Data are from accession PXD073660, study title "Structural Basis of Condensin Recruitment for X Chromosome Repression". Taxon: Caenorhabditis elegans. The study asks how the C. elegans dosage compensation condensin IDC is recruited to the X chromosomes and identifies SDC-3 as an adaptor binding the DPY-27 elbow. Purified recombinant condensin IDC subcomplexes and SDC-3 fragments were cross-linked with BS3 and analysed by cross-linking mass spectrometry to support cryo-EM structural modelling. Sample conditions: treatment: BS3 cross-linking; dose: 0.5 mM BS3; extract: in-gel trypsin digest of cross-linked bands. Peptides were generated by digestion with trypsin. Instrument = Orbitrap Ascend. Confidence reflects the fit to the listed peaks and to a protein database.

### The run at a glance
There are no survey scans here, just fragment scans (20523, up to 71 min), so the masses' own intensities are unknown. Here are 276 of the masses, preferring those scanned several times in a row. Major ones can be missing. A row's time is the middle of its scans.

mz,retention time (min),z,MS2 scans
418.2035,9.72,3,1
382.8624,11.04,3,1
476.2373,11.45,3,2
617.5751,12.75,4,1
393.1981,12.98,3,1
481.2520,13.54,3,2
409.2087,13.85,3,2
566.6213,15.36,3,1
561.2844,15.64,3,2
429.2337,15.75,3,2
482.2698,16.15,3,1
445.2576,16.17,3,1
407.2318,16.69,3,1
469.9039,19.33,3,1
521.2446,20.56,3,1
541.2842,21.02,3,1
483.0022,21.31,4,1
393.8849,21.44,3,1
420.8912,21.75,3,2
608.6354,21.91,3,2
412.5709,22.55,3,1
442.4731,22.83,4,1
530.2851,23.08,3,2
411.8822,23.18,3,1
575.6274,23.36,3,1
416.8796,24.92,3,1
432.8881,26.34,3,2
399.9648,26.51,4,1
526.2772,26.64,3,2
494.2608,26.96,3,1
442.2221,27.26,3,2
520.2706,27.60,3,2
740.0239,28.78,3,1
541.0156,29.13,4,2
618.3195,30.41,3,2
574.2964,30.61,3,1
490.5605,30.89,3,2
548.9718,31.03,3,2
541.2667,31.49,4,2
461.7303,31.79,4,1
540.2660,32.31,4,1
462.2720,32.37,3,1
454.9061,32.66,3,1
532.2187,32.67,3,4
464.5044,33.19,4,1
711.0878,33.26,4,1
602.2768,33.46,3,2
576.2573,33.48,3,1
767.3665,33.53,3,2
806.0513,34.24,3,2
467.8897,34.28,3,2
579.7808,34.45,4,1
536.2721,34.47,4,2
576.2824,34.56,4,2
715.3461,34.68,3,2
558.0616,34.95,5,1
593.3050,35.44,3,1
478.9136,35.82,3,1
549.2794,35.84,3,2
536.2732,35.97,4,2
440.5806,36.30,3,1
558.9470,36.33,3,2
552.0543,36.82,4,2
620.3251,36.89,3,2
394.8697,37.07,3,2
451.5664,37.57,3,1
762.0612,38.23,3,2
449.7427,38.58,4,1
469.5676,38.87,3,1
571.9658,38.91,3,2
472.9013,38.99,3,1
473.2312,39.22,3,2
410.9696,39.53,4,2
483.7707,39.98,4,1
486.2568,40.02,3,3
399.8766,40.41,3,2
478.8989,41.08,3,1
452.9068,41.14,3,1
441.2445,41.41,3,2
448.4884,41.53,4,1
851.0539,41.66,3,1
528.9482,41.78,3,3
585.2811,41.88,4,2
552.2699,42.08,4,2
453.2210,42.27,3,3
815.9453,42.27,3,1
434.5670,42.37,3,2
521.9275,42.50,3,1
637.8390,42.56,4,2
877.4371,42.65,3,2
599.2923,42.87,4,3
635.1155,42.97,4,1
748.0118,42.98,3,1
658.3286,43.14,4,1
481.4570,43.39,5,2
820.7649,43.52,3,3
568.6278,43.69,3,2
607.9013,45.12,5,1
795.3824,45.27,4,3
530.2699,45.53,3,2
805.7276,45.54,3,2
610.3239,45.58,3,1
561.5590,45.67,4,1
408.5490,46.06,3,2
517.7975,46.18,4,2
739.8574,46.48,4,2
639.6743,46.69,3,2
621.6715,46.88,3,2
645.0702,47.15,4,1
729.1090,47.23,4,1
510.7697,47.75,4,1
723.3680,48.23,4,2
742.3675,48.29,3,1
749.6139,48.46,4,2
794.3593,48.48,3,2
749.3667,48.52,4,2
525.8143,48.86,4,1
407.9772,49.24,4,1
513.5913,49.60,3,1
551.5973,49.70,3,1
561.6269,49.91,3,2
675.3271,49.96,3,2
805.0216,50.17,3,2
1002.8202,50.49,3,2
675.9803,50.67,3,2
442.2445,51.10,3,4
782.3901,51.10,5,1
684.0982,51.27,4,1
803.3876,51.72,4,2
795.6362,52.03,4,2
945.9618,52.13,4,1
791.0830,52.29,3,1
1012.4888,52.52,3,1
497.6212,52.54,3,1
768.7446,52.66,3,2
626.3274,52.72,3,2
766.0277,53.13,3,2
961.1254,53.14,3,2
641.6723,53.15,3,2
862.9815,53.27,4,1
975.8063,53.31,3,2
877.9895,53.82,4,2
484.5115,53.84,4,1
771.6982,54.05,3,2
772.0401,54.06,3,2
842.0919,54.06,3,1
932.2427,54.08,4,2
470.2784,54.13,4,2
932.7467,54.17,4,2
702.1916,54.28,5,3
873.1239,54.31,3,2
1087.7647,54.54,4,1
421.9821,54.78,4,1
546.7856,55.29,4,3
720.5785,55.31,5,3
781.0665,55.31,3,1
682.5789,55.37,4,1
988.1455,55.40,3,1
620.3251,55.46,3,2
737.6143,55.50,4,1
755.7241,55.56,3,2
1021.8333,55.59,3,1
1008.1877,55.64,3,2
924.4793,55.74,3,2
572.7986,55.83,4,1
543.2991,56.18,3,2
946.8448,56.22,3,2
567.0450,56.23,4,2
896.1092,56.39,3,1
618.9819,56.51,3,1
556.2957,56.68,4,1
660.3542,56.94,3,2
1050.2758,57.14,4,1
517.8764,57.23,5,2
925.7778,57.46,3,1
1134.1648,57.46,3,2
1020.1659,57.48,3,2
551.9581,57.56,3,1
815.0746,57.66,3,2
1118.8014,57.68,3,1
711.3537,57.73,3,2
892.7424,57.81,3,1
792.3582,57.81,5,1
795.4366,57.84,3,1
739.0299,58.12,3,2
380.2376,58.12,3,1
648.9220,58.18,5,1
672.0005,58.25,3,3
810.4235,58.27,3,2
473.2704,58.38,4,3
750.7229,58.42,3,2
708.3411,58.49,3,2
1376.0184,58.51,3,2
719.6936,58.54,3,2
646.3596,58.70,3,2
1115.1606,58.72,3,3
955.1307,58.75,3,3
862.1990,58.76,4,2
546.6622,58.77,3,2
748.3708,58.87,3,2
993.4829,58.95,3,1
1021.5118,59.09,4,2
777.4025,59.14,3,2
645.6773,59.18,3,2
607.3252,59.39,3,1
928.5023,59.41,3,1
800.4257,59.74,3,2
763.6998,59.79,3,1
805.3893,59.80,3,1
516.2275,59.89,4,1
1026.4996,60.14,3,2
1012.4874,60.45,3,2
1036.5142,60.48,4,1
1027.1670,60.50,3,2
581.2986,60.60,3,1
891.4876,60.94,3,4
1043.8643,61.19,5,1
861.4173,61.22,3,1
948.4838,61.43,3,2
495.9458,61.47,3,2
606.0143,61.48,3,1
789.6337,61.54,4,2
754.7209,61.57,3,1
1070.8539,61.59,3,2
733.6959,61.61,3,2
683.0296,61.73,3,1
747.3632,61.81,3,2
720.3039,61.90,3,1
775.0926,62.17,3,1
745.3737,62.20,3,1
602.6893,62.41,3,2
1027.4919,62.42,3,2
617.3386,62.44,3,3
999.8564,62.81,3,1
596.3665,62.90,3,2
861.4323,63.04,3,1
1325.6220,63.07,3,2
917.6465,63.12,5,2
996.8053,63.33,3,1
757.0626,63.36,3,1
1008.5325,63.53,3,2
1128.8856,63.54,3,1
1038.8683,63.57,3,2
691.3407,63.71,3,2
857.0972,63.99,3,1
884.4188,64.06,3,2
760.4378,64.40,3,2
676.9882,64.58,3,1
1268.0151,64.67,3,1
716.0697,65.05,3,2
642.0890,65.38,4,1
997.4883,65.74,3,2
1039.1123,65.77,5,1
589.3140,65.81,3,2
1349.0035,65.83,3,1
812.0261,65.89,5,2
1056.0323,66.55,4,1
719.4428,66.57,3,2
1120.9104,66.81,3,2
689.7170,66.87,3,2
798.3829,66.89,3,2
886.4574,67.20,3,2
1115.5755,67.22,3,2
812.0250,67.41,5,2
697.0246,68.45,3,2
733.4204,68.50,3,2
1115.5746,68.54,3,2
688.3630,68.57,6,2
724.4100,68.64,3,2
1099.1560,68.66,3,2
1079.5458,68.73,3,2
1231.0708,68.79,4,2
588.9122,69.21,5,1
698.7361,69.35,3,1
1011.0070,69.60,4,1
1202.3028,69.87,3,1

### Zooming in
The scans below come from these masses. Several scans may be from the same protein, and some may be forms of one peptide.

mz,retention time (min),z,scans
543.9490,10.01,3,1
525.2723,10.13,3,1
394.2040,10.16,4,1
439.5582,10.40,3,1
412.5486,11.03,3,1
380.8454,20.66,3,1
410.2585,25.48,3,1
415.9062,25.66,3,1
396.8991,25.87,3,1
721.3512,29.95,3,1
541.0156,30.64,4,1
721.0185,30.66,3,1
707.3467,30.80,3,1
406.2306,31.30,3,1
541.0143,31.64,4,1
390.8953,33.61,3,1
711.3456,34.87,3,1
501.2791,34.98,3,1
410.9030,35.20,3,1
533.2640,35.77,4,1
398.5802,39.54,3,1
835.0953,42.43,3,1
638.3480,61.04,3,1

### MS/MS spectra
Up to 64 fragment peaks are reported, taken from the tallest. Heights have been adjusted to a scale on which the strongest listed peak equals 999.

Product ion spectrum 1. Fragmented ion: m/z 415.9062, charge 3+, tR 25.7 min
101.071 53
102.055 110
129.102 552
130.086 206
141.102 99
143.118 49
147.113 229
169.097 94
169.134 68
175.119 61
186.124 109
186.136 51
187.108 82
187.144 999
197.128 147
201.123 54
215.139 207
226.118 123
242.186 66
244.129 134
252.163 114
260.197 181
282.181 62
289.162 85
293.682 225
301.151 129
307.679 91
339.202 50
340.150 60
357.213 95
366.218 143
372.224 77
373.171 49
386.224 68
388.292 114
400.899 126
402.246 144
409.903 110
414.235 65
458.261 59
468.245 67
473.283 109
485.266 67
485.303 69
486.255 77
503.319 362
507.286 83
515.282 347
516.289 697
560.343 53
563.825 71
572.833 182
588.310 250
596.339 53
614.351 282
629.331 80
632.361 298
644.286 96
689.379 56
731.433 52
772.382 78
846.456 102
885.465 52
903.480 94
Match: TLK(+57.02)DVEDKIK - low, 40%; or TLKD(+57.02)VEDKIK - very low, 35%; or none of these - very low, 25%
These differ only in where the modification sits.
Protein: Mitotic chromosome and X-chromosome-associated protein mix-1 (mix-1, Q09591), if the peptide is right
Assigned peaks for the first candidate:
102.06: immonium E
129.10: y1-H2O
130.09: y1-NH3
147.11: y1
186.14: y3-NH3^2+
187.14: a2
197.13: b2-H2O
215.14: b2
242.19: y2-H2O
244.13: int(DK)
252.16: y4^2+
260.20: y2
301.15: int(K(+57.02)D)
307.68: b5^2+
357.21: y6-H2O^2+
366.22: y6^2+
373.17: int(EDK)
388.29: y3
409.90: precursor-H2O^3+
414.24: int(LK(+57.02)D)
485.30: y4-H2O
486.26: int(EDKI)
503.32: y4
507.29: y8-H2O^2+
515.28: b4
516.29: y8^2+
563.83: y9-H2O^2+
572.83: y9^2+
596.34: b5-H2O
614.35: b5
632.36: y5
731.43: y6
846.46: y7

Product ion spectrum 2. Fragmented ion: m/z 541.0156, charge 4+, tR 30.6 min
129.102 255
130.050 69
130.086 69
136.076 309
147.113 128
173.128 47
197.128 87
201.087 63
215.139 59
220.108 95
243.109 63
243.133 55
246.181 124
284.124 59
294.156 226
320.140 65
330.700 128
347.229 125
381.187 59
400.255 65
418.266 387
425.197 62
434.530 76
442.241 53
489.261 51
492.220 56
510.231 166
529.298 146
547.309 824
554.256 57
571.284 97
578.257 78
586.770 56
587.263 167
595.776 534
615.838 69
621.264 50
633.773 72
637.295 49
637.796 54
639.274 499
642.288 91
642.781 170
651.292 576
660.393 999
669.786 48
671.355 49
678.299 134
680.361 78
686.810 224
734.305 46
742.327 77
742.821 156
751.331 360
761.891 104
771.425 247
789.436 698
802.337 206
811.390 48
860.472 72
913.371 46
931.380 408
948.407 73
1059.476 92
Match: (+57.02)-VHSEEYEKNQAEIEATVK - moderate, 65%; or VH(+57.02)SEEYEKNQAEIEATVK - very low, 10%; or none of these - very low, 25%
These differ only in where the modification sits.
Protein: Mitotic chromosome and X-chromosome-associated protein mix-1 (mix-1, Q09591), if the peptide is right
Assigned peaks for the first candidate:
129.10: a1
130.09: y1-NH3
136.08: immonium Y
147.11: y1
201.09: int(AE)
215.14: int(EI-CO)
243.11: int(NQ)
243.13: int(EI)
246.18: y2
294.16: b2
320.14: b5^2+
330.70: y6^2+
347.23: y3
381.19: b3
400.26: y4-H2O
418.27: y4
434.53: b10^3+
442.24: int(KNQA)
492.22: b4-H2O
510.23: b4
529.30: y5-H2O
547.31: y5
578.26: b9-H2O^2+
587.26: b9^2+
615.84: y11^2+
621.26: b5-H2O
639.27: b5
642.29: b10-H2O^2+
642.78: b10-NH3^2+
651.29: b10^2+
660.39: y6
671.36: y12-H2O^2+
678.30: b11-NH3^2+
680.36: y12^2+
686.81: b11^2+
742.33: b12-H2O^2+
742.82: b12-NH3^2+
751.33: b12^2+
761.89: y13^2+
771.43: y7-H2O
789.44: y7
802.34: b6
860.47: y8
913.37: b7-H2O
931.38: b7
1059.48: b8

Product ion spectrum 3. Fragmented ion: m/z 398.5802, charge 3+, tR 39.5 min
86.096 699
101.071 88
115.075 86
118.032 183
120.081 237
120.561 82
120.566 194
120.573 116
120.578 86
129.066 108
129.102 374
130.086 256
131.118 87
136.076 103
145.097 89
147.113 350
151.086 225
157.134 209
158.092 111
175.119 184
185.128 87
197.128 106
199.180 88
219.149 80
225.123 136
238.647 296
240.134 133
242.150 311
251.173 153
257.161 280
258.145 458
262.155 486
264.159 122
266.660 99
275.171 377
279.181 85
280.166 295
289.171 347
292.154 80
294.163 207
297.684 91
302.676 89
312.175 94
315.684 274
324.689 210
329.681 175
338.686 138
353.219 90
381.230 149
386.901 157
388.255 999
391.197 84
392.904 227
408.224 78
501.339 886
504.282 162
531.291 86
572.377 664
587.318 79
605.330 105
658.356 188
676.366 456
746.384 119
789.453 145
Match: KKELTALLQK with a sodium ion in place of a proton (+21.982 Da); the site is not settled - high, 90%
Protein: Mitotic chromosome and X-chromosome-associated protein mix-1 (mix-1, Q09591)
Assigned peaks:
86.10: immonium L/I
101.07: immonium Q
129.10: b2^2+
130.09: y1-NH3
147.11: y1
157.13: int(AL-CO)
185.13: int(AL)
242.15: int(LQ)
251.17: y4^2+
257.16: y2-H2O
258.15: y2-NH3
275.17: y2
302.68: b5-H2O^2+
338.69: b6-NH3^2+
388.26: y3
391.20: b3-NH3
392.90: precursor-NH3^3+
408.22: b3
501.34: y4
504.28: b4-NH3
572.38: y5
605.33: b5-NH3
676.37: b6-NH3
789.45: b7-NH3

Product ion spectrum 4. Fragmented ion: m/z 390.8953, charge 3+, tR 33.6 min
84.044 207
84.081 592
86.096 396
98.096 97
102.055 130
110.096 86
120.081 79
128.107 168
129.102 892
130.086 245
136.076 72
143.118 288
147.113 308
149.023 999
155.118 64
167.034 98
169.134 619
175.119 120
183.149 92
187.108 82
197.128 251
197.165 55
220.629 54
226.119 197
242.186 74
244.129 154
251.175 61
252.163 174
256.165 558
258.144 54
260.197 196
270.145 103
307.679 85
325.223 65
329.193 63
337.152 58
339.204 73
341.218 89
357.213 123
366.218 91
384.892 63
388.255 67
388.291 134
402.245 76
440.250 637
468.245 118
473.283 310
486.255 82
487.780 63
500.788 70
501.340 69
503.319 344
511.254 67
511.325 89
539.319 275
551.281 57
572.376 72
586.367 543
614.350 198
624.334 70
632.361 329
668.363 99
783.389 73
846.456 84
Match: T(-18.01)LKDVEDKIK - high, 85%; or none of these - very low, 15%
Protein: Mitotic chromosome and X-chromosome-associated protein mix-1 (mix-1, Q09591)
Assigned peaks:
84.04: immonium E-H2O
84.08: immonium K-NH3
86.10: immonium L/I
102.06: immonium E
129.10: y1-H2O
130.09: y1-NH3
147.11: y1
169.13: a2
197.13: b2
220.63: b4^2+
242.19: y2-H2O
244.13: int(KD)
252.16: y4^2+
260.20: y2
307.68: y5-H2O^2+
325.22: b3
357.21: y6-H2O^2+
366.22: y6^2+
384.89: precursor-H2O^3+
388.29: y3
440.25: b4
486.26: int(EDKI)
487.78: y8^2+
503.32: y4
511.33: a5
539.32: b5
614.35: y5-H2O
632.36: y5
668.36: b6
783.39: b7
846.46: y7

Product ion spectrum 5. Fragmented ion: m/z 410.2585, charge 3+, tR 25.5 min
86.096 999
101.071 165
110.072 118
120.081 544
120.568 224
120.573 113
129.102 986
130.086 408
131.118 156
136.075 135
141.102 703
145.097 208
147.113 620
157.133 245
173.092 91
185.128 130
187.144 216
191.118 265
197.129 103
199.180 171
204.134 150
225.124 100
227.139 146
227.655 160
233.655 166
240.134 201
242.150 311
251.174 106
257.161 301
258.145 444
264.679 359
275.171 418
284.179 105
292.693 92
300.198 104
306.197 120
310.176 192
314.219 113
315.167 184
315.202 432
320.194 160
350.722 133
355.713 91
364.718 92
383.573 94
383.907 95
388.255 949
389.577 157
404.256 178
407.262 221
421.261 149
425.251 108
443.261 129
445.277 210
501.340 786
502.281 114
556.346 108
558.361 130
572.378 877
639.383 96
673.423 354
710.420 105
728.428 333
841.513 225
Match: KK(+57.02)ELTALLQK - very low, 35%; or (+57.02)-KKELTALLQK - very low, 25%; or K(+57.02)KELTALLQK - very low, 15%; or none of these - very low, 25%
These differ only in where the modification sits.
Protein: Mitotic chromosome and X-chromosome-associated protein mix-1 (mix-1, Q09591), if the peptide is right
Assigned peaks for the first candidate:
86.10: immonium L/I
101.07: immonium Q
129.10: y1-H2O
130.09: y1-NH3
145.10: int(TA-CO)
147.11: y1
157.13: int(AL-CO)
173.09: int(TA)
185.13: int(AL)
242.15: int(LQ)
251.17: y4^2+
257.16: y2-H2O
258.15: y2-NH3
275.17: y2
314.22: b2
315.17: int(K(+57.02)E)
320.19: b5-H2O^2+
355.71: b6-H2O^2+
364.72: b6^2+
388.26: y3
404.26: precursor-H2O^3+
421.26: b7^2+
425.25: b3-H2O
443.26: b3
501.34: y4
556.35: b4
572.38: y5
639.38: b5-H2O
673.42: y6
710.42: b6-H2O
728.43: b6
841.51: b7

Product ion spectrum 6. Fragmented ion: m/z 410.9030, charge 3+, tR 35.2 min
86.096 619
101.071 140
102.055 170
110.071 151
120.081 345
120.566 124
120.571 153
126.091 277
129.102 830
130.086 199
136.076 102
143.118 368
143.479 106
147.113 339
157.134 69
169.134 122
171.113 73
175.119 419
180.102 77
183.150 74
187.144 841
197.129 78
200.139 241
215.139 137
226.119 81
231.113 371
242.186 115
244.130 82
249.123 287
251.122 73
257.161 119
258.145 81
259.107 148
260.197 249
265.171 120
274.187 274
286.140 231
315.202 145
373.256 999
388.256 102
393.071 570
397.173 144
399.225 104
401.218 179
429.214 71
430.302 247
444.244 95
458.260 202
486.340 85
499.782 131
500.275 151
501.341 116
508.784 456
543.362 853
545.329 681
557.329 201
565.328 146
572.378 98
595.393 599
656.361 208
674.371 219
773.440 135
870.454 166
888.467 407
Match: TLKDVEDK(+42.01)IK - high, 90%
Protein: Mitotic chromosome and X-chromosome-associated protein mix-1 (mix-1, Q09591)
Assigned peaks:
86.10: immonium L/I
102.06: immonium E
126.09: immonium K(ac)-NH3
129.10: y1-H2O
130.09: y1-NH3
143.12: immonium K(ac)
147.11: y1
187.14: a2
197.13: b2-H2O
215.14: b2
242.19: y2-H2O
260.20: y2
399.23: int(DK(+42.01)I)
430.30: y3
458.26: b4
499.78: y8-H2O^2+
500.28: y8-NH3^2+
508.78: y8^2+
545.33: y4
557.33: b5
565.33: y9^2+
656.36: y5-H2O
674.37: y5
773.44: y6
870.45: y7-H2O
888.47: y7

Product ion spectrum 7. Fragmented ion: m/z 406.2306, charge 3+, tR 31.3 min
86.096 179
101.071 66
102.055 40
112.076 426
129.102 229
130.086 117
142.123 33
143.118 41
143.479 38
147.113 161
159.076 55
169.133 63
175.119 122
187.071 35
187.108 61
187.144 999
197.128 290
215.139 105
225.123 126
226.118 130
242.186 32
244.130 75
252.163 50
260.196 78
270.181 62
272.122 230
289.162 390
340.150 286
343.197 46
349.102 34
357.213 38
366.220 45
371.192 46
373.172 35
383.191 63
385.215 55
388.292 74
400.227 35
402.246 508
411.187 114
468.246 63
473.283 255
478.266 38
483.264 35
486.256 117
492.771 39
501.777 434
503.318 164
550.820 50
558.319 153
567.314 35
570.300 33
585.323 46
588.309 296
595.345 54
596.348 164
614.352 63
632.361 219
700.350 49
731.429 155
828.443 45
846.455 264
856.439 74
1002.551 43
Against scan 6, the neutral mass is about 14.02 Da lighter. The peaks in common include scan 6's b2, y1 and y2. Moved by the same mass, divided by the ion's charge: that scan's y8^2+ to 501.78, y9^2+ to 558.32.
Match: TLK(+27.99)DVEDKIK - high, 90%
Protein: Mitotic chromosome and X-chromosome-associated protein mix-1 (mix-1, Q09591)
Assigned peaks:
86.10: immonium L/I
102.06: immonium E
129.10: y1-H2O
130.09: y1-NH3
147.11: y1
187.14: a2
197.13: b2-H2O
215.14: b2
242.19: y2-H2O
244.13: int(DK)
252.16: y4^2+
260.20: y2
270.18: int(LK(+27.99))
272.12: int(K(+27.99)D)
357.21: y6-H2O^2+
366.22: y6^2+
371.19: int(K(+27.99)DV)
373.17: int(EDK)
388.29: y3
400.23: precursor-H2O^3+
468.25: b4-H2O
486.26: b4
492.77: y8-H2O^2+
501.78: y8^2+
503.32: y4
558.32: y9^2+
567.31: b5-H2O
585.32: b5
614.35: y5-H2O
632.36: y5
731.43: y6
828.44: y7-H2O
846.46: y7
1002.55: y8

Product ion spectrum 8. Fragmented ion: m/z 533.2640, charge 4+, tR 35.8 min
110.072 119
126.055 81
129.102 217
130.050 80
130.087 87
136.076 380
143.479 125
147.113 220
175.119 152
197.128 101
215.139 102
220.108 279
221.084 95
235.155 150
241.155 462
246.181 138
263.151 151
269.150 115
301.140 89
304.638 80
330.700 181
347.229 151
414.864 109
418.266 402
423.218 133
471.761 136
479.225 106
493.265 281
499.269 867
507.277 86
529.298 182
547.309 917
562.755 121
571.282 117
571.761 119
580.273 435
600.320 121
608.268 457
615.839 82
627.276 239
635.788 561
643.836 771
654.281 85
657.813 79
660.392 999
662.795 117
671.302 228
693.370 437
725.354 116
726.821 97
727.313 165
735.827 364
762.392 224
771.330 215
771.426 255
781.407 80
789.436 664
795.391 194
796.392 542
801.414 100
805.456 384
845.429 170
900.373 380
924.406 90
Match: (+26.02)-VHSEEYEKNQAEIEATVK - moderate, 80%; or none of these - very low, 20%
Protein: Mitotic chromosome and X-chromosome-associated protein mix-1 (mix-1, Q09591), if the peptide is right
Assigned peaks:
110.07: immonium H
129.10: y1-H2O
130.09: y1-NH3
136.08: immonium Y
147.11: y1
235.16: a2
246.18: y2
263.15: b2
304.64: b5^2+
330.70: y6^2+
347.23: y3
418.27: y4
479.23: b4
529.30: y5-H2O
547.31: y5
562.76: b9-H2O^2+
571.76: b9^2+
580.27: a5
608.27: b5
615.84: y11^2+
627.28: b10-NH3^2+
635.79: b10^2+
660.39: y6
662.80: b11-NH3^2+
671.30: b11^2+
726.82: b12-H2O^2+
727.31: b12-NH3^2+
735.83: b12^2+
771.33: b6
771.43: y7-H2O
789.44: y7
900.37: b7

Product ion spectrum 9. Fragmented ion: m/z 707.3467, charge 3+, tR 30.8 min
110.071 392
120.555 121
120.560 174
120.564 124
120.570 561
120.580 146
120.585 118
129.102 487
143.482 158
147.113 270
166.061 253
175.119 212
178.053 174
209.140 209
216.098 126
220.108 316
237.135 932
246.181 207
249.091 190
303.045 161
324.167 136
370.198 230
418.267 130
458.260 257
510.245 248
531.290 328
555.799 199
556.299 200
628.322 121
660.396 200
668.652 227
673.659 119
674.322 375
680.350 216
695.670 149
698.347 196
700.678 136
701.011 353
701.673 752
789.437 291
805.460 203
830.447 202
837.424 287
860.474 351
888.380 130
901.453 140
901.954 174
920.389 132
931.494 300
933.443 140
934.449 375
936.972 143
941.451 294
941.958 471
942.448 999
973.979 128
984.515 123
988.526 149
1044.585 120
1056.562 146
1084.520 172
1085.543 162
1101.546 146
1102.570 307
Match: no reliable match

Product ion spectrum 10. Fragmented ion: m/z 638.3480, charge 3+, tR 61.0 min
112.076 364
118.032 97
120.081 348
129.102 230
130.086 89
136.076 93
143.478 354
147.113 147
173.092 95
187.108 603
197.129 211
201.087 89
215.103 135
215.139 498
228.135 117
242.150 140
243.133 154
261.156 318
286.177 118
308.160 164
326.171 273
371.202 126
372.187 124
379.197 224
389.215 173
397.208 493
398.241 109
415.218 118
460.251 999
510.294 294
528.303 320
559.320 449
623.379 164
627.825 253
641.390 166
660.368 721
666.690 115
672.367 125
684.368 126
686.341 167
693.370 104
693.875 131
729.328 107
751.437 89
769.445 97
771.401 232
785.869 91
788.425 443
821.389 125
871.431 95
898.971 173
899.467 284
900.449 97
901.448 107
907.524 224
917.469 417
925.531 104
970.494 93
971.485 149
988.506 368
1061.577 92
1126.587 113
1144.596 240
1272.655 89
Match: ELTALLQK(+27.99)AEQTVAQNK - high, 90%
Protein: Mitotic chromosome and X-chromosome-associated protein mix-1 (mix-1, Q09591)
Assigned peaks:
129.10: y1-H2O
130.09: y1-NH3
147.11: y1
173.09: int(TA)
201.09: int(AE)
215.14: a2
228.14: int(K(+27.99)A)
242.15: int(LQ)
243.13: b2
261.16: y2
286.18: int(LTA)
326.17: b3-H2O
371.20: y3-H2O
372.19: y3-NH3
389.22: y3
397.21: b4-H2O
398.24: int(LQK(+27.99))
415.22: b4
460.25: y4
510.29: b5-H2O
528.30: b5
559.32: y5
623.38: b6-H2O
627.83: y11-H2O^2+
641.39: b6
660.37: y6
684.37: y12-H2O^2+
693.37: y12^2+
693.88: y12^2+ M+1
751.44: b7-H2O
769.45: b7
771.40: y7-NH3
788.43: y7
900.45: y8-NH3
901.45: y8-NH3 M+1
907.52: b8-H2O
917.47: y8
925.53: b8
970.49: y9-H2O
971.49: y9-NH3
988.51: y9
1126.59: y10-H2O
1144.60: y10
1272.66: y11

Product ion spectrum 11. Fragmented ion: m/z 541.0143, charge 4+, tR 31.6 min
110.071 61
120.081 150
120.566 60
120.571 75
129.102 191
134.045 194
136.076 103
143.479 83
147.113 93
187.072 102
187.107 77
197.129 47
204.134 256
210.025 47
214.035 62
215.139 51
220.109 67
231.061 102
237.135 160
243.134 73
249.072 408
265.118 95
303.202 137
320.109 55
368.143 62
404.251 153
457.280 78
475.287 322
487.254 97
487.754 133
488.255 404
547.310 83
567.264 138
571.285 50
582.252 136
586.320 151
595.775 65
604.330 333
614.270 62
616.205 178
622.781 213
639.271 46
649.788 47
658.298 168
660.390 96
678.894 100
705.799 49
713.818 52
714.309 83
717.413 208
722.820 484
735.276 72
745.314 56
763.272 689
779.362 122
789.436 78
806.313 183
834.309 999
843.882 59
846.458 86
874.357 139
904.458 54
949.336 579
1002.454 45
Match: none found

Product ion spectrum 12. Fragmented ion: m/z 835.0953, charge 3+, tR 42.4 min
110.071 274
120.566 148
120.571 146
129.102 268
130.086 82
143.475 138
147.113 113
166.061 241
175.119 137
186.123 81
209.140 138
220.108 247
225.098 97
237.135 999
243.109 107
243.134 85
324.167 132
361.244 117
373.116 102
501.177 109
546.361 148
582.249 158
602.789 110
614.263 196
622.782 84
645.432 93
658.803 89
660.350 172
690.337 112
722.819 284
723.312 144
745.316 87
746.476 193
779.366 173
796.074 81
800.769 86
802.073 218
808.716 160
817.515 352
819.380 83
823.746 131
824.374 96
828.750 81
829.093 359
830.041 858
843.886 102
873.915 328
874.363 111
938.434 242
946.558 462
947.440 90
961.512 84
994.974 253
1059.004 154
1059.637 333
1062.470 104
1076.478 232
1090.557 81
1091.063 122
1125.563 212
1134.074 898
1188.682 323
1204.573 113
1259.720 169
Match: VHSEEYEKNQAEIEATVK(+57.02)TLK - high, 90%
Protein: Mitotic chromosome and X-chromosome-associated protein mix-1 (mix-1, Q09591)
Assigned peaks:
110.07: immonium H
129.10: y1-H2O
130.09: y1-NH3
147.11: y1
209.14: a2
225.10: int(HS)
237.14: b2
243.11: int(NQ)
243.13: int(EI)
324.17: b3
361.24: y3
546.36: y4
582.25: b5
614.26: b10-NH3^2+
622.78: b10^2+
645.43: y5
722.82: b12^2+
745.32: b6
746.48: y6
779.37: b13^2+
802.07: y20^3+
817.52: y7
829.09: precursor-H2O^3+
843.89: b14^2+
874.36: b7
946.56: y8
961.51: y16^2+
1059.64: y9
1090.56: y18^2+
1091.06: y18^2+ M+1
1125.56: y19-NH3^2+
1134.07: y19^2+
1188.68: y10
1259.72: y11

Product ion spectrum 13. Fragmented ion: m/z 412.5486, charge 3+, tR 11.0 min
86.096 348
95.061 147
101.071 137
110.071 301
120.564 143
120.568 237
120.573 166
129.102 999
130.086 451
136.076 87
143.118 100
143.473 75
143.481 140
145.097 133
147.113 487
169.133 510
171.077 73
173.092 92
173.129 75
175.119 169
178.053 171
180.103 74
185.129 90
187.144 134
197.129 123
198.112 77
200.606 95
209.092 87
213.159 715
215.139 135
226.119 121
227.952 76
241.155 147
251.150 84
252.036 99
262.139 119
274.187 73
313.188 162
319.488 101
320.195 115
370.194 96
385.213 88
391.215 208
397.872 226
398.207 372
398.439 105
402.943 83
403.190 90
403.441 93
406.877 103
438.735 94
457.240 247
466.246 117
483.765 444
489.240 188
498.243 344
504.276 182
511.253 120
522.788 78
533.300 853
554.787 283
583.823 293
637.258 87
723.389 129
Match: (+26.02)-TLESM(+15.99)KNKDK - high, 85%; or none of these - very low, 15%
Protein: Mitotic chromosome and X-chromosome-associated protein mix-1 (mix-1, Q09591)
Assigned peaks:
86.10: immonium L/I
129.10: y1-H2O
130.09: y1-NH3
147.11: y1
213.16: a2
241.16: b2
262.14: y2
370.19: b3
391.22: precursor-CH4SO^3+
406.88: precursor-NH3^3+
466.25: y8-CH4SO^2+
489.24: y8-H2O^2+
498.24: y8^2+
504.28: y4
522.79: y9-CH4SO^2+
554.79: y9^2+

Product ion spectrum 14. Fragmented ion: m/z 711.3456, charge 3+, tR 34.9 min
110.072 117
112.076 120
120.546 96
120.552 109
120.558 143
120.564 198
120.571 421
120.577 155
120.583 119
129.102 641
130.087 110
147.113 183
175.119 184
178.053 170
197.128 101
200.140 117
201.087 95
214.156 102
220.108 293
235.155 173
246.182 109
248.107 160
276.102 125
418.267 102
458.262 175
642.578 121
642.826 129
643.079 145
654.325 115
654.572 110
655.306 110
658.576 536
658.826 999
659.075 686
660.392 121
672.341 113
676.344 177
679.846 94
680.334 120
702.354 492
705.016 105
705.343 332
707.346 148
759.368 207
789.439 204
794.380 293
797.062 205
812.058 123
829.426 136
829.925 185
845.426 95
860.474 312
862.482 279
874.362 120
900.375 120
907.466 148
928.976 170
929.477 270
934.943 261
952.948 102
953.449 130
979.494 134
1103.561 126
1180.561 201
Match: VHSEEYEK(+27.99)NQAEIEATVK - low, 40%; or none of these - low, 60%
Protein: Mitotic chromosome and X-chromosome-associated protein mix-1 (mix-1, Q09591), if the peptide is right
Assigned peaks:
110.07: immonium H
129.10: y1-H2O
130.09: y1-NH3
147.11: y1
246.18: y2
418.27: y4
660.39: y6
705.34: precursor-H2O^3+
789.44: y7
860.47: y8
874.36: b7

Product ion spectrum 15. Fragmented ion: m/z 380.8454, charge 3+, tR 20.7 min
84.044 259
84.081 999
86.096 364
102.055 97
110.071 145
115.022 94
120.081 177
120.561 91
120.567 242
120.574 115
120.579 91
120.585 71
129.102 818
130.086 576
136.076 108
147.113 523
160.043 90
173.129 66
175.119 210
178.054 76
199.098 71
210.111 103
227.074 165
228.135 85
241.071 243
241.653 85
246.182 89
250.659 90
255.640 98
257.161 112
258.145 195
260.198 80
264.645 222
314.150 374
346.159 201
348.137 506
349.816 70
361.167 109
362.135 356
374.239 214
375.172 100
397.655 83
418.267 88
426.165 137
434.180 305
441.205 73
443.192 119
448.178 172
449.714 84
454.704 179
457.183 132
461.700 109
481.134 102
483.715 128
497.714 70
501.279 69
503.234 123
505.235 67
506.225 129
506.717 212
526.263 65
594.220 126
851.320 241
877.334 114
Match: NQAEIEATVK with a calcium ion in place of two protons (+37.947 Da); the site is not settled - high, 90%
Protein: Mitotic chromosome and X-chromosome-associated protein mix-1 (mix-1, Q09591)
Assigned peaks:
84.04: immonium E-H2O
84.08: immonium K-NH3
86.10: immonium L/I
102.06: immonium E
129.10: y1-H2O
130.09: y1-NH3
147.11: y1
246.18: y2
314.15: b3
375.17: precursor-NH3^3+
418.27: y4
441.21: y8-NH3^2+
449.71: y8^2+
481.13: b4
505.24: y9-NH3^2+
594.22: b5
877.33: b8-H2O

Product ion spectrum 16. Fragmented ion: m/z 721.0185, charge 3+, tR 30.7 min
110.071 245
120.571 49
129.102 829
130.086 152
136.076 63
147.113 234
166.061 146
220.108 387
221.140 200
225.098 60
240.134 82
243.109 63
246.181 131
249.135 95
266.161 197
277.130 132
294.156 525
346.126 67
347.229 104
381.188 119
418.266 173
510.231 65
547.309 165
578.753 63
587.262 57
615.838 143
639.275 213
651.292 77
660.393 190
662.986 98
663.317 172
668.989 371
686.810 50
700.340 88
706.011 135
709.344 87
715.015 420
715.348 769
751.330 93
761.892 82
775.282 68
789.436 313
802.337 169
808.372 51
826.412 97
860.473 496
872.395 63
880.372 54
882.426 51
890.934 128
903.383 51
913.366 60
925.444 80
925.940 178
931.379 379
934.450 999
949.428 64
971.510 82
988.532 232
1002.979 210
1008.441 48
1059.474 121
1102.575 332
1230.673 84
Match: (+57.02)-VHSEEYEKNQAEIEATVK - low, 45%; or VH(+57.02)SEEYEKNQAEIEATVK - very low, 35%; or none of these - very low, 20%
These differ only in where the modification sits.
Protein: Mitotic chromosome and X-chromosome-associated protein mix-1 (mix-1, Q09591), if the peptide is right
Assigned peaks for the first candidate:
110.07: immonium H
129.10: a1
130.09: y1-NH3
136.08: immonium Y
147.11: y1
225.10: int(HS)
243.11: int(NQ)
246.18: y2
266.16: a2
294.16: b2
346.13: int(SEE)
347.23: y3
381.19: b3
418.27: y4
510.23: b4
547.31: y5
578.75: b9-NH3^2+
587.26: b9^2+
615.84: y11^2+
639.28: b5
651.29: b10^2+
660.39: y6
668.99: y17^3+
686.81: b11^2+
715.02: precursor-H2O^3+
715.35: precursor-NH3^3+
751.33: b12^2+
761.89: y13^2+
789.44: y7
802.34: b6
826.41: y14^2+
860.47: y8
872.40: b14^2+
882.43: y15-NH3^2+
890.93: y15^2+
903.38: a7
913.37: b7-H2O
925.44: y16-H2O^2+
925.94: y16-NH3^2+
931.38: b7
934.45: y16^2+
949.43: b16-H2O^2+
971.51: y9-NH3
988.53: y9
1002.98: y17^2+
1059.47: b8
1102.58: y10
1230.67: y11

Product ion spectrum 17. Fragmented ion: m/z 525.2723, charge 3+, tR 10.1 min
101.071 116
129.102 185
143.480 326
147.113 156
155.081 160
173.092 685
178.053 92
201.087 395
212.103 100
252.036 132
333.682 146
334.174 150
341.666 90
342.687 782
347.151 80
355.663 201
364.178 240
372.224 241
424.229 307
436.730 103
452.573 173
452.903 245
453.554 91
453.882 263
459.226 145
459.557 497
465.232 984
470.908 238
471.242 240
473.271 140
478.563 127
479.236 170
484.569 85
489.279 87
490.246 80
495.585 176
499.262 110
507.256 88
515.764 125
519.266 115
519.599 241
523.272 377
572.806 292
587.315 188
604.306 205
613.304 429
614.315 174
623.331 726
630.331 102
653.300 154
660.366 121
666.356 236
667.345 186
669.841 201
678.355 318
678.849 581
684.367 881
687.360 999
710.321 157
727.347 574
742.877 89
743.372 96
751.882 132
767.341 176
Match: AEQTVAQNKN(+0.98)RGEK - high, 85%; or none of these - very low, 15%
Protein: Mitotic chromosome and X-chromosome-associated protein mix-1 (mix-1, Q09591)
Assigned peaks:
101.07: immonium Q
129.10: y1-H2O
147.11: y1
173.09: a2
201.09: b2
489.28: y4
519.27: precursor-H2O^3+
519.60: precursor-NH3^3+
523.27: y9^2+
572.81: y10^2+
604.31: y5
623.33: y11^2+
678.36: y12-H2O^2+
678.85: y12-NH3^2+
687.36: y12^2+
742.88: y13-H2O^2+
743.37: y13-NH3^2+
751.88: y13^2+

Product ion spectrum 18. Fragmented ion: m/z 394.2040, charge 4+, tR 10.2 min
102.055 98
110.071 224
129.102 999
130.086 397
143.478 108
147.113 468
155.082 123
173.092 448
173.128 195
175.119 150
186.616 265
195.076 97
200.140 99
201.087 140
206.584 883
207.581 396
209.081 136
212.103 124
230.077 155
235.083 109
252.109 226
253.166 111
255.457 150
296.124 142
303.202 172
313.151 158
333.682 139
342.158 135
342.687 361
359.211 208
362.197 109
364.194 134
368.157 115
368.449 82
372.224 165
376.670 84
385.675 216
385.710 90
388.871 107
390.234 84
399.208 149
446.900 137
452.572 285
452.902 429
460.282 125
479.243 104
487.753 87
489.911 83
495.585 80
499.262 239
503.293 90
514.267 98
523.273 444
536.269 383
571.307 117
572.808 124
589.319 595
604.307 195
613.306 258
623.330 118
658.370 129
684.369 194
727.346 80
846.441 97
The same neutral mass as scan 17, at another charge and at about the same time. Recurring here: scan 17's b2, y1, y5, y9^2+, y10^2+ and y11^2+.
Match: AEQTVAQNKN(+0.98)RGEK - high, 90%
Protein: Mitotic chromosome and X-chromosome-associated protein mix-1 (mix-1, Q09591)
Assigned peaks:
102.06: immonium E
129.10: y1-H2O
130.09: y1-NH3
147.11: y1
173.09: a2
201.09: b2
479.24: y8-NH3^2+
487.75: y8^2+
514.27: y9-H2O^2+
523.27: y9^2+
572.81: y10^2+
604.31: y5
623.33: y11^2+
846.44: y7

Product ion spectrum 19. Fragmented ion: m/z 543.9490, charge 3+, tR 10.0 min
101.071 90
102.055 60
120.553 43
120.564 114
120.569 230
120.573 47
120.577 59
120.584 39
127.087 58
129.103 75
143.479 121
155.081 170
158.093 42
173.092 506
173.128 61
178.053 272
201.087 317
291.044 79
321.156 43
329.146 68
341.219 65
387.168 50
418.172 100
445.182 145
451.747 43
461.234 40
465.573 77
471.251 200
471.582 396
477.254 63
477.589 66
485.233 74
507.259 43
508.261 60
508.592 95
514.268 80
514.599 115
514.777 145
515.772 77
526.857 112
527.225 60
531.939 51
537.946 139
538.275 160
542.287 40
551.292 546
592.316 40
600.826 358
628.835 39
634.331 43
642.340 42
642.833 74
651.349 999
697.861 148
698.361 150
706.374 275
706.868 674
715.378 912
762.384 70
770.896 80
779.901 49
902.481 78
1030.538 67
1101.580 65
Match: AEQTVAQNK(+57.02)NRGEK - low, 50%; or AEQTVAQNKNRGE(+57.02)K - very low, 20%; or none of these - very low, 30%
These differ only in where the modification sits.
Protein: Mitotic chromosome and X-chromosome-associated protein mix-1 (mix-1, Q09591), if the peptide is right
Assigned peaks for the first candidate:
101.07: immonium Q
102.06: immonium E
129.10: y1-H2O
173.09: a2
201.09: b2
329.15: b3
451.75: y7^2+
477.25: y12^3+
477.59: y12^3+ M+1
507.26: y8-NH3^2+
515.77: y8^2+
537.95: precursor-H2O^3+
538.28: precursor-NH3^3+
542.29: y9-H2O^2+
551.29: y9^2+
592.32: y10-NH3^2+
600.83: y10^2+
642.34: y11-H2O^2+
642.83: y11-NH3^2+
651.35: y11^2+
706.37: y12-H2O^2+
706.87: y12-NH3^2+
715.38: y12^2+
770.90: y13-H2O^2+
779.90: y13^2+
902.48: y7
1030.54: y8
1101.58: y9

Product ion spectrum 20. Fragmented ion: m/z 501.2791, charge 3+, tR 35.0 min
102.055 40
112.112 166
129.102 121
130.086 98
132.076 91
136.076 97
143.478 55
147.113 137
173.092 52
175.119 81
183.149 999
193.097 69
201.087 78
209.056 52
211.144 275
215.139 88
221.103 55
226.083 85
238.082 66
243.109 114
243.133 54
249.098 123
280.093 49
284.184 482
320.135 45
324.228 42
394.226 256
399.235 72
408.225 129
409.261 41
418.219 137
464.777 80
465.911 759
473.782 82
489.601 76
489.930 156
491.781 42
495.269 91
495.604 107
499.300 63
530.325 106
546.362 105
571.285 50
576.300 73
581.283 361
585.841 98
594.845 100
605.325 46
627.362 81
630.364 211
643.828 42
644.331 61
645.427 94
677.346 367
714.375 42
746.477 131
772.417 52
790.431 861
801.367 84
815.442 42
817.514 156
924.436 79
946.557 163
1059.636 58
Against scan 12, the neutral mass is about 1001.45 Da lighter. Shared peaks include that scan's y1, y4, y5, y6, y7, y8 and y9.
Match: NQAEIEATVK(+57.02)TLK - moderate, 70%; or none of these - very low, 30%
Protein: Mitotic chromosome and X-chromosome-associated protein mix-1 (mix-1, Q09591), if the peptide is right
Assigned peaks:
102.06: immonium E
129.10: y1-H2O
130.09: y1-NH3
147.11: y1
226.08: b2-NH3
243.11: b2
409.26: y7^2+
464.78: y8-H2O^2+
473.78: y8^2+
495.60: precursor-NH3^3+
530.33: y9^2+
546.36: y4
585.84: y10-H2O^2+
594.85: y10^2+
630.36: y11^2+
645.43: y5
746.48: y6
817.51: y7
946.56: y8
1059.64: y9

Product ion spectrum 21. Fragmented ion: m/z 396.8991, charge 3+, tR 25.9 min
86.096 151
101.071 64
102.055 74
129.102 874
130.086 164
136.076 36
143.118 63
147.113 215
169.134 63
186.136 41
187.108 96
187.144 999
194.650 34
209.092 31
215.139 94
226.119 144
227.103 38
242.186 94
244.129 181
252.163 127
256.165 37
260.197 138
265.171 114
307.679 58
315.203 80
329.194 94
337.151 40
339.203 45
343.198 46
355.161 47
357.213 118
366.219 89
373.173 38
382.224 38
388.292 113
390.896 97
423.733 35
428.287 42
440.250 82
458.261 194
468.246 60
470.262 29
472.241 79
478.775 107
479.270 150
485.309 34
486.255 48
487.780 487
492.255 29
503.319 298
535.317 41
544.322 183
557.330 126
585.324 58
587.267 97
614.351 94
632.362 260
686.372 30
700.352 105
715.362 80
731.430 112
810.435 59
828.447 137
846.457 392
Relative to scan 4, this peptide measures about 18.01 Da heavier. Recurring here: that scan's y2, y3, y4, y4^2+, y5, y6^2+, y7 and y8^2+. Shifted by that mass: that scan's b2 to 215.14, b4 to 458.26, b5 to 557.33, b6 to 686.37.
Match: TLKDVEDKIK - very high, 99%
Protein: Mitotic chromosome and X-chromosome-associated protein mix-1 (mix-1, Q09591)
Assigned peaks:
86.10: immonium L/I
102.06: immonium E
129.10: y1-H2O
130.09: y1-NH3
147.11: y1
186.14: y3-NH3^2+
187.14: a2
194.65: y3^2+
215.14: b2
242.19: y2-H2O
244.13: int(KD)
252.16: y4^2+
260.20: y2
307.68: y5-H2O^2+
343.20: int(KDV)
355.16: int(EDK-H2O)
357.21: y6-H2O^2+
366.22: y6^2+
373.17: int(EDK)
388.29: y3
390.90: precursor-H2O^3+
423.73: y7^2+
440.25: b4-H2O
458.26: b4
472.24: int(KDVE)
478.78: y8-H2O^2+
479.27: y8-NH3^2+
485.31: y4-H2O
486.26: int(EDKI)
487.78: y8^2+
503.32: y4
535.32: y9-H2O^2+
544.32: y9^2+
557.33: b5
614.35: y5-H2O
632.36: y5
686.37: b6
731.43: y6
828.45: y7-H2O
846.46: y7

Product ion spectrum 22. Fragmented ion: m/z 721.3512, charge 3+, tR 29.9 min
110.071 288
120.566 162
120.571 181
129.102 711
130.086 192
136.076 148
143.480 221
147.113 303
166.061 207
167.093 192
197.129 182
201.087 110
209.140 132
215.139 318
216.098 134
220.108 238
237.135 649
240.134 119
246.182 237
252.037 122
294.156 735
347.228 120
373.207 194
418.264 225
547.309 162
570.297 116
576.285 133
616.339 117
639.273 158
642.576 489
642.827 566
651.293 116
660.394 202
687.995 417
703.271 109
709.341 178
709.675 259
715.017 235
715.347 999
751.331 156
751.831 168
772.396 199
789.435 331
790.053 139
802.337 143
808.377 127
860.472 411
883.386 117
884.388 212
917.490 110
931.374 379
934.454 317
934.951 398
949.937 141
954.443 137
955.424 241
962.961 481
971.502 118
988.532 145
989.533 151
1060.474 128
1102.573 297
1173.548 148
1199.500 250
Match: VHSEEYEK(+58.01)NQAEIEATVK - very low, 35%; or none of these - moderate, 65%
Protein: Mitotic chromosome and X-chromosome-associated protein mix-1 (mix-1, Q09591), if the peptide is right
Assigned peaks:
110.07: immonium H
129.10: y1-H2O
130.09: y1-NH3
136.08: immonium Y
147.11: y1
209.14: a2
237.14: b2
246.18: y2
347.23: y3
418.26: y4
547.31: y5
660.39: y6
715.35: precursor-H2O^3+
751.83: b12^2+
789.44: y7
860.47: y8
954.44: y16-H2O^2+
971.50: y9-NH3
988.53: y9
989.53: y9 M+1
1102.57: y10

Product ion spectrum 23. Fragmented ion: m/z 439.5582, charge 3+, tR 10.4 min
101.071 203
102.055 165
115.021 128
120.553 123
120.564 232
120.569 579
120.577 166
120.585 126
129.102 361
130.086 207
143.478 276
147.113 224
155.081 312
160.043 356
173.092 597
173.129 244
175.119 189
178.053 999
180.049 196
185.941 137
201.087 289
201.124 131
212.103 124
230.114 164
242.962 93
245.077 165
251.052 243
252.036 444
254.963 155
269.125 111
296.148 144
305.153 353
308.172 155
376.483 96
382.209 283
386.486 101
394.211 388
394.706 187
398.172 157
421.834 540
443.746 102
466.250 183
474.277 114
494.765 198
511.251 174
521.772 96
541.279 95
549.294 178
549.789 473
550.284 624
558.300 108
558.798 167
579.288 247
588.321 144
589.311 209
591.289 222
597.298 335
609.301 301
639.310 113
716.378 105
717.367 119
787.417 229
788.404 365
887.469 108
Compared with scan 18, this peptide measures about 257.13 Da lighter. Shared peaks include that scan's b2. Shifted by that mass, divided by the ion's charge: scan 18's y7 to 589.31 (y4 here), y9^2+ to 394.71 (y6^2+ here), y11^2+ to 494.77 (y8^2+ here).
Match: AEQTVAQNK(+58.01)NR - moderate, 70%; or none of these - very low, 30%
Protein: Mitotic chromosome and X-chromosome-associated protein mix-1 (mix-1, Q09591), if the peptide is right
Assigned peaks:
101.07: immonium Q
102.06: immonium E
173.09: a2
175.12: y1
201.09: b2
394.71: y6^2+
494.77: y8^2+
511.25: b5-H2O
549.79: y9-H2O^2+
550.28: y9-NH3^2+
558.80: y9^2+
589.31: y4
717.37: y5
788.40: y6
887.47: y7

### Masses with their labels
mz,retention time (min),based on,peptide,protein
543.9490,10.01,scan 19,AEQTVAQNK(+57.02)NRGEK (only a guess),"mix-1, if the peptide is right"
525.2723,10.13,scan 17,AEQTVAQNKN(+0.98)RGEK,mix-1
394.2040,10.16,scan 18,AEQTVAQNKN(+0.98)RGEK,mix-1
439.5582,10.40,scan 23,AEQTVAQNK(+58.01)NR (uncertain),"mix-1, if the peptide is right"
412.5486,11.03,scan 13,(+26.02)-TLESM(+15.99)KNKDK,mix-1
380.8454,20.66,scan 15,NQAEIEATVK with a calcium ion in place of two protons (+37.947 Da) (unlocalised),mix-1
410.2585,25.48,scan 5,KK(+57.02)ELTALLQK (only a guess),"mix-1, if the peptide is right"
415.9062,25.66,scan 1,TLK(+57.02)DVEDKIK (only a guess),"mix-1, if the peptide is right"
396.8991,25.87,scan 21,TLKDVEDKIK,mix-1
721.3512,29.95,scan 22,VHSEEYEK(+58.01)NQAEIEATVK (only a guess),"mix-1, if the peptide is right"
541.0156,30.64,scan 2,(+57.02)-VHSEEYEKNQAEIEATVK (uncertain),"mix-1, if the peptide is right"
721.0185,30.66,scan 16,(+57.02)-VHSEEYEKNQAEIEATVK (only a guess),"mix-1, if the peptide is right"
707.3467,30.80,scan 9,unlabelled,-
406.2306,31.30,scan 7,TLK(+27.99)DVEDKIK,mix-1
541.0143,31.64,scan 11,unlabelled,-
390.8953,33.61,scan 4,T(-18.01)LKDVEDKIK,mix-1
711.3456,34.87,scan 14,VHSEEYEK(+27.99)NQAEIEATVK (only a guess),"mix-1, if the peptide is right"
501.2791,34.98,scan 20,NQAEIEATVK(+57.02)TLK (uncertain),"mix-1, if the peptide is right"
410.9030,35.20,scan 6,TLKDVEDK(+42.01)IK,mix-1
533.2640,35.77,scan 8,(+26.02)-VHSEEYEKNQAEIEATVK (uncertain),"mix-1, if the peptide is right"
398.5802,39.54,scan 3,KKELTALLQK + a sodium ion in place of a proton (+21.982 Da) (site open),mix-1
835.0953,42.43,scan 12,VHSEEYEKNQAEIEATVK(+57.02)TLK,mix-1
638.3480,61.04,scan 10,ELTALLQK(+27.99)AEQTVAQNK,mix-1

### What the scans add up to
- Scans 3, 4, 6, 7, 10, 12, 13, 15, 17, 18 and 21: 7 peptides of Mitotic chromosome and X-chromosome-associated protein mix-1 (mix-1, Q09591). These scans cover residues 762-799 and 806-829 of its 1244 residues. Scans 1, 2, 5, 8, 14, 16, 19, 20, 22 and 23 may belong here too.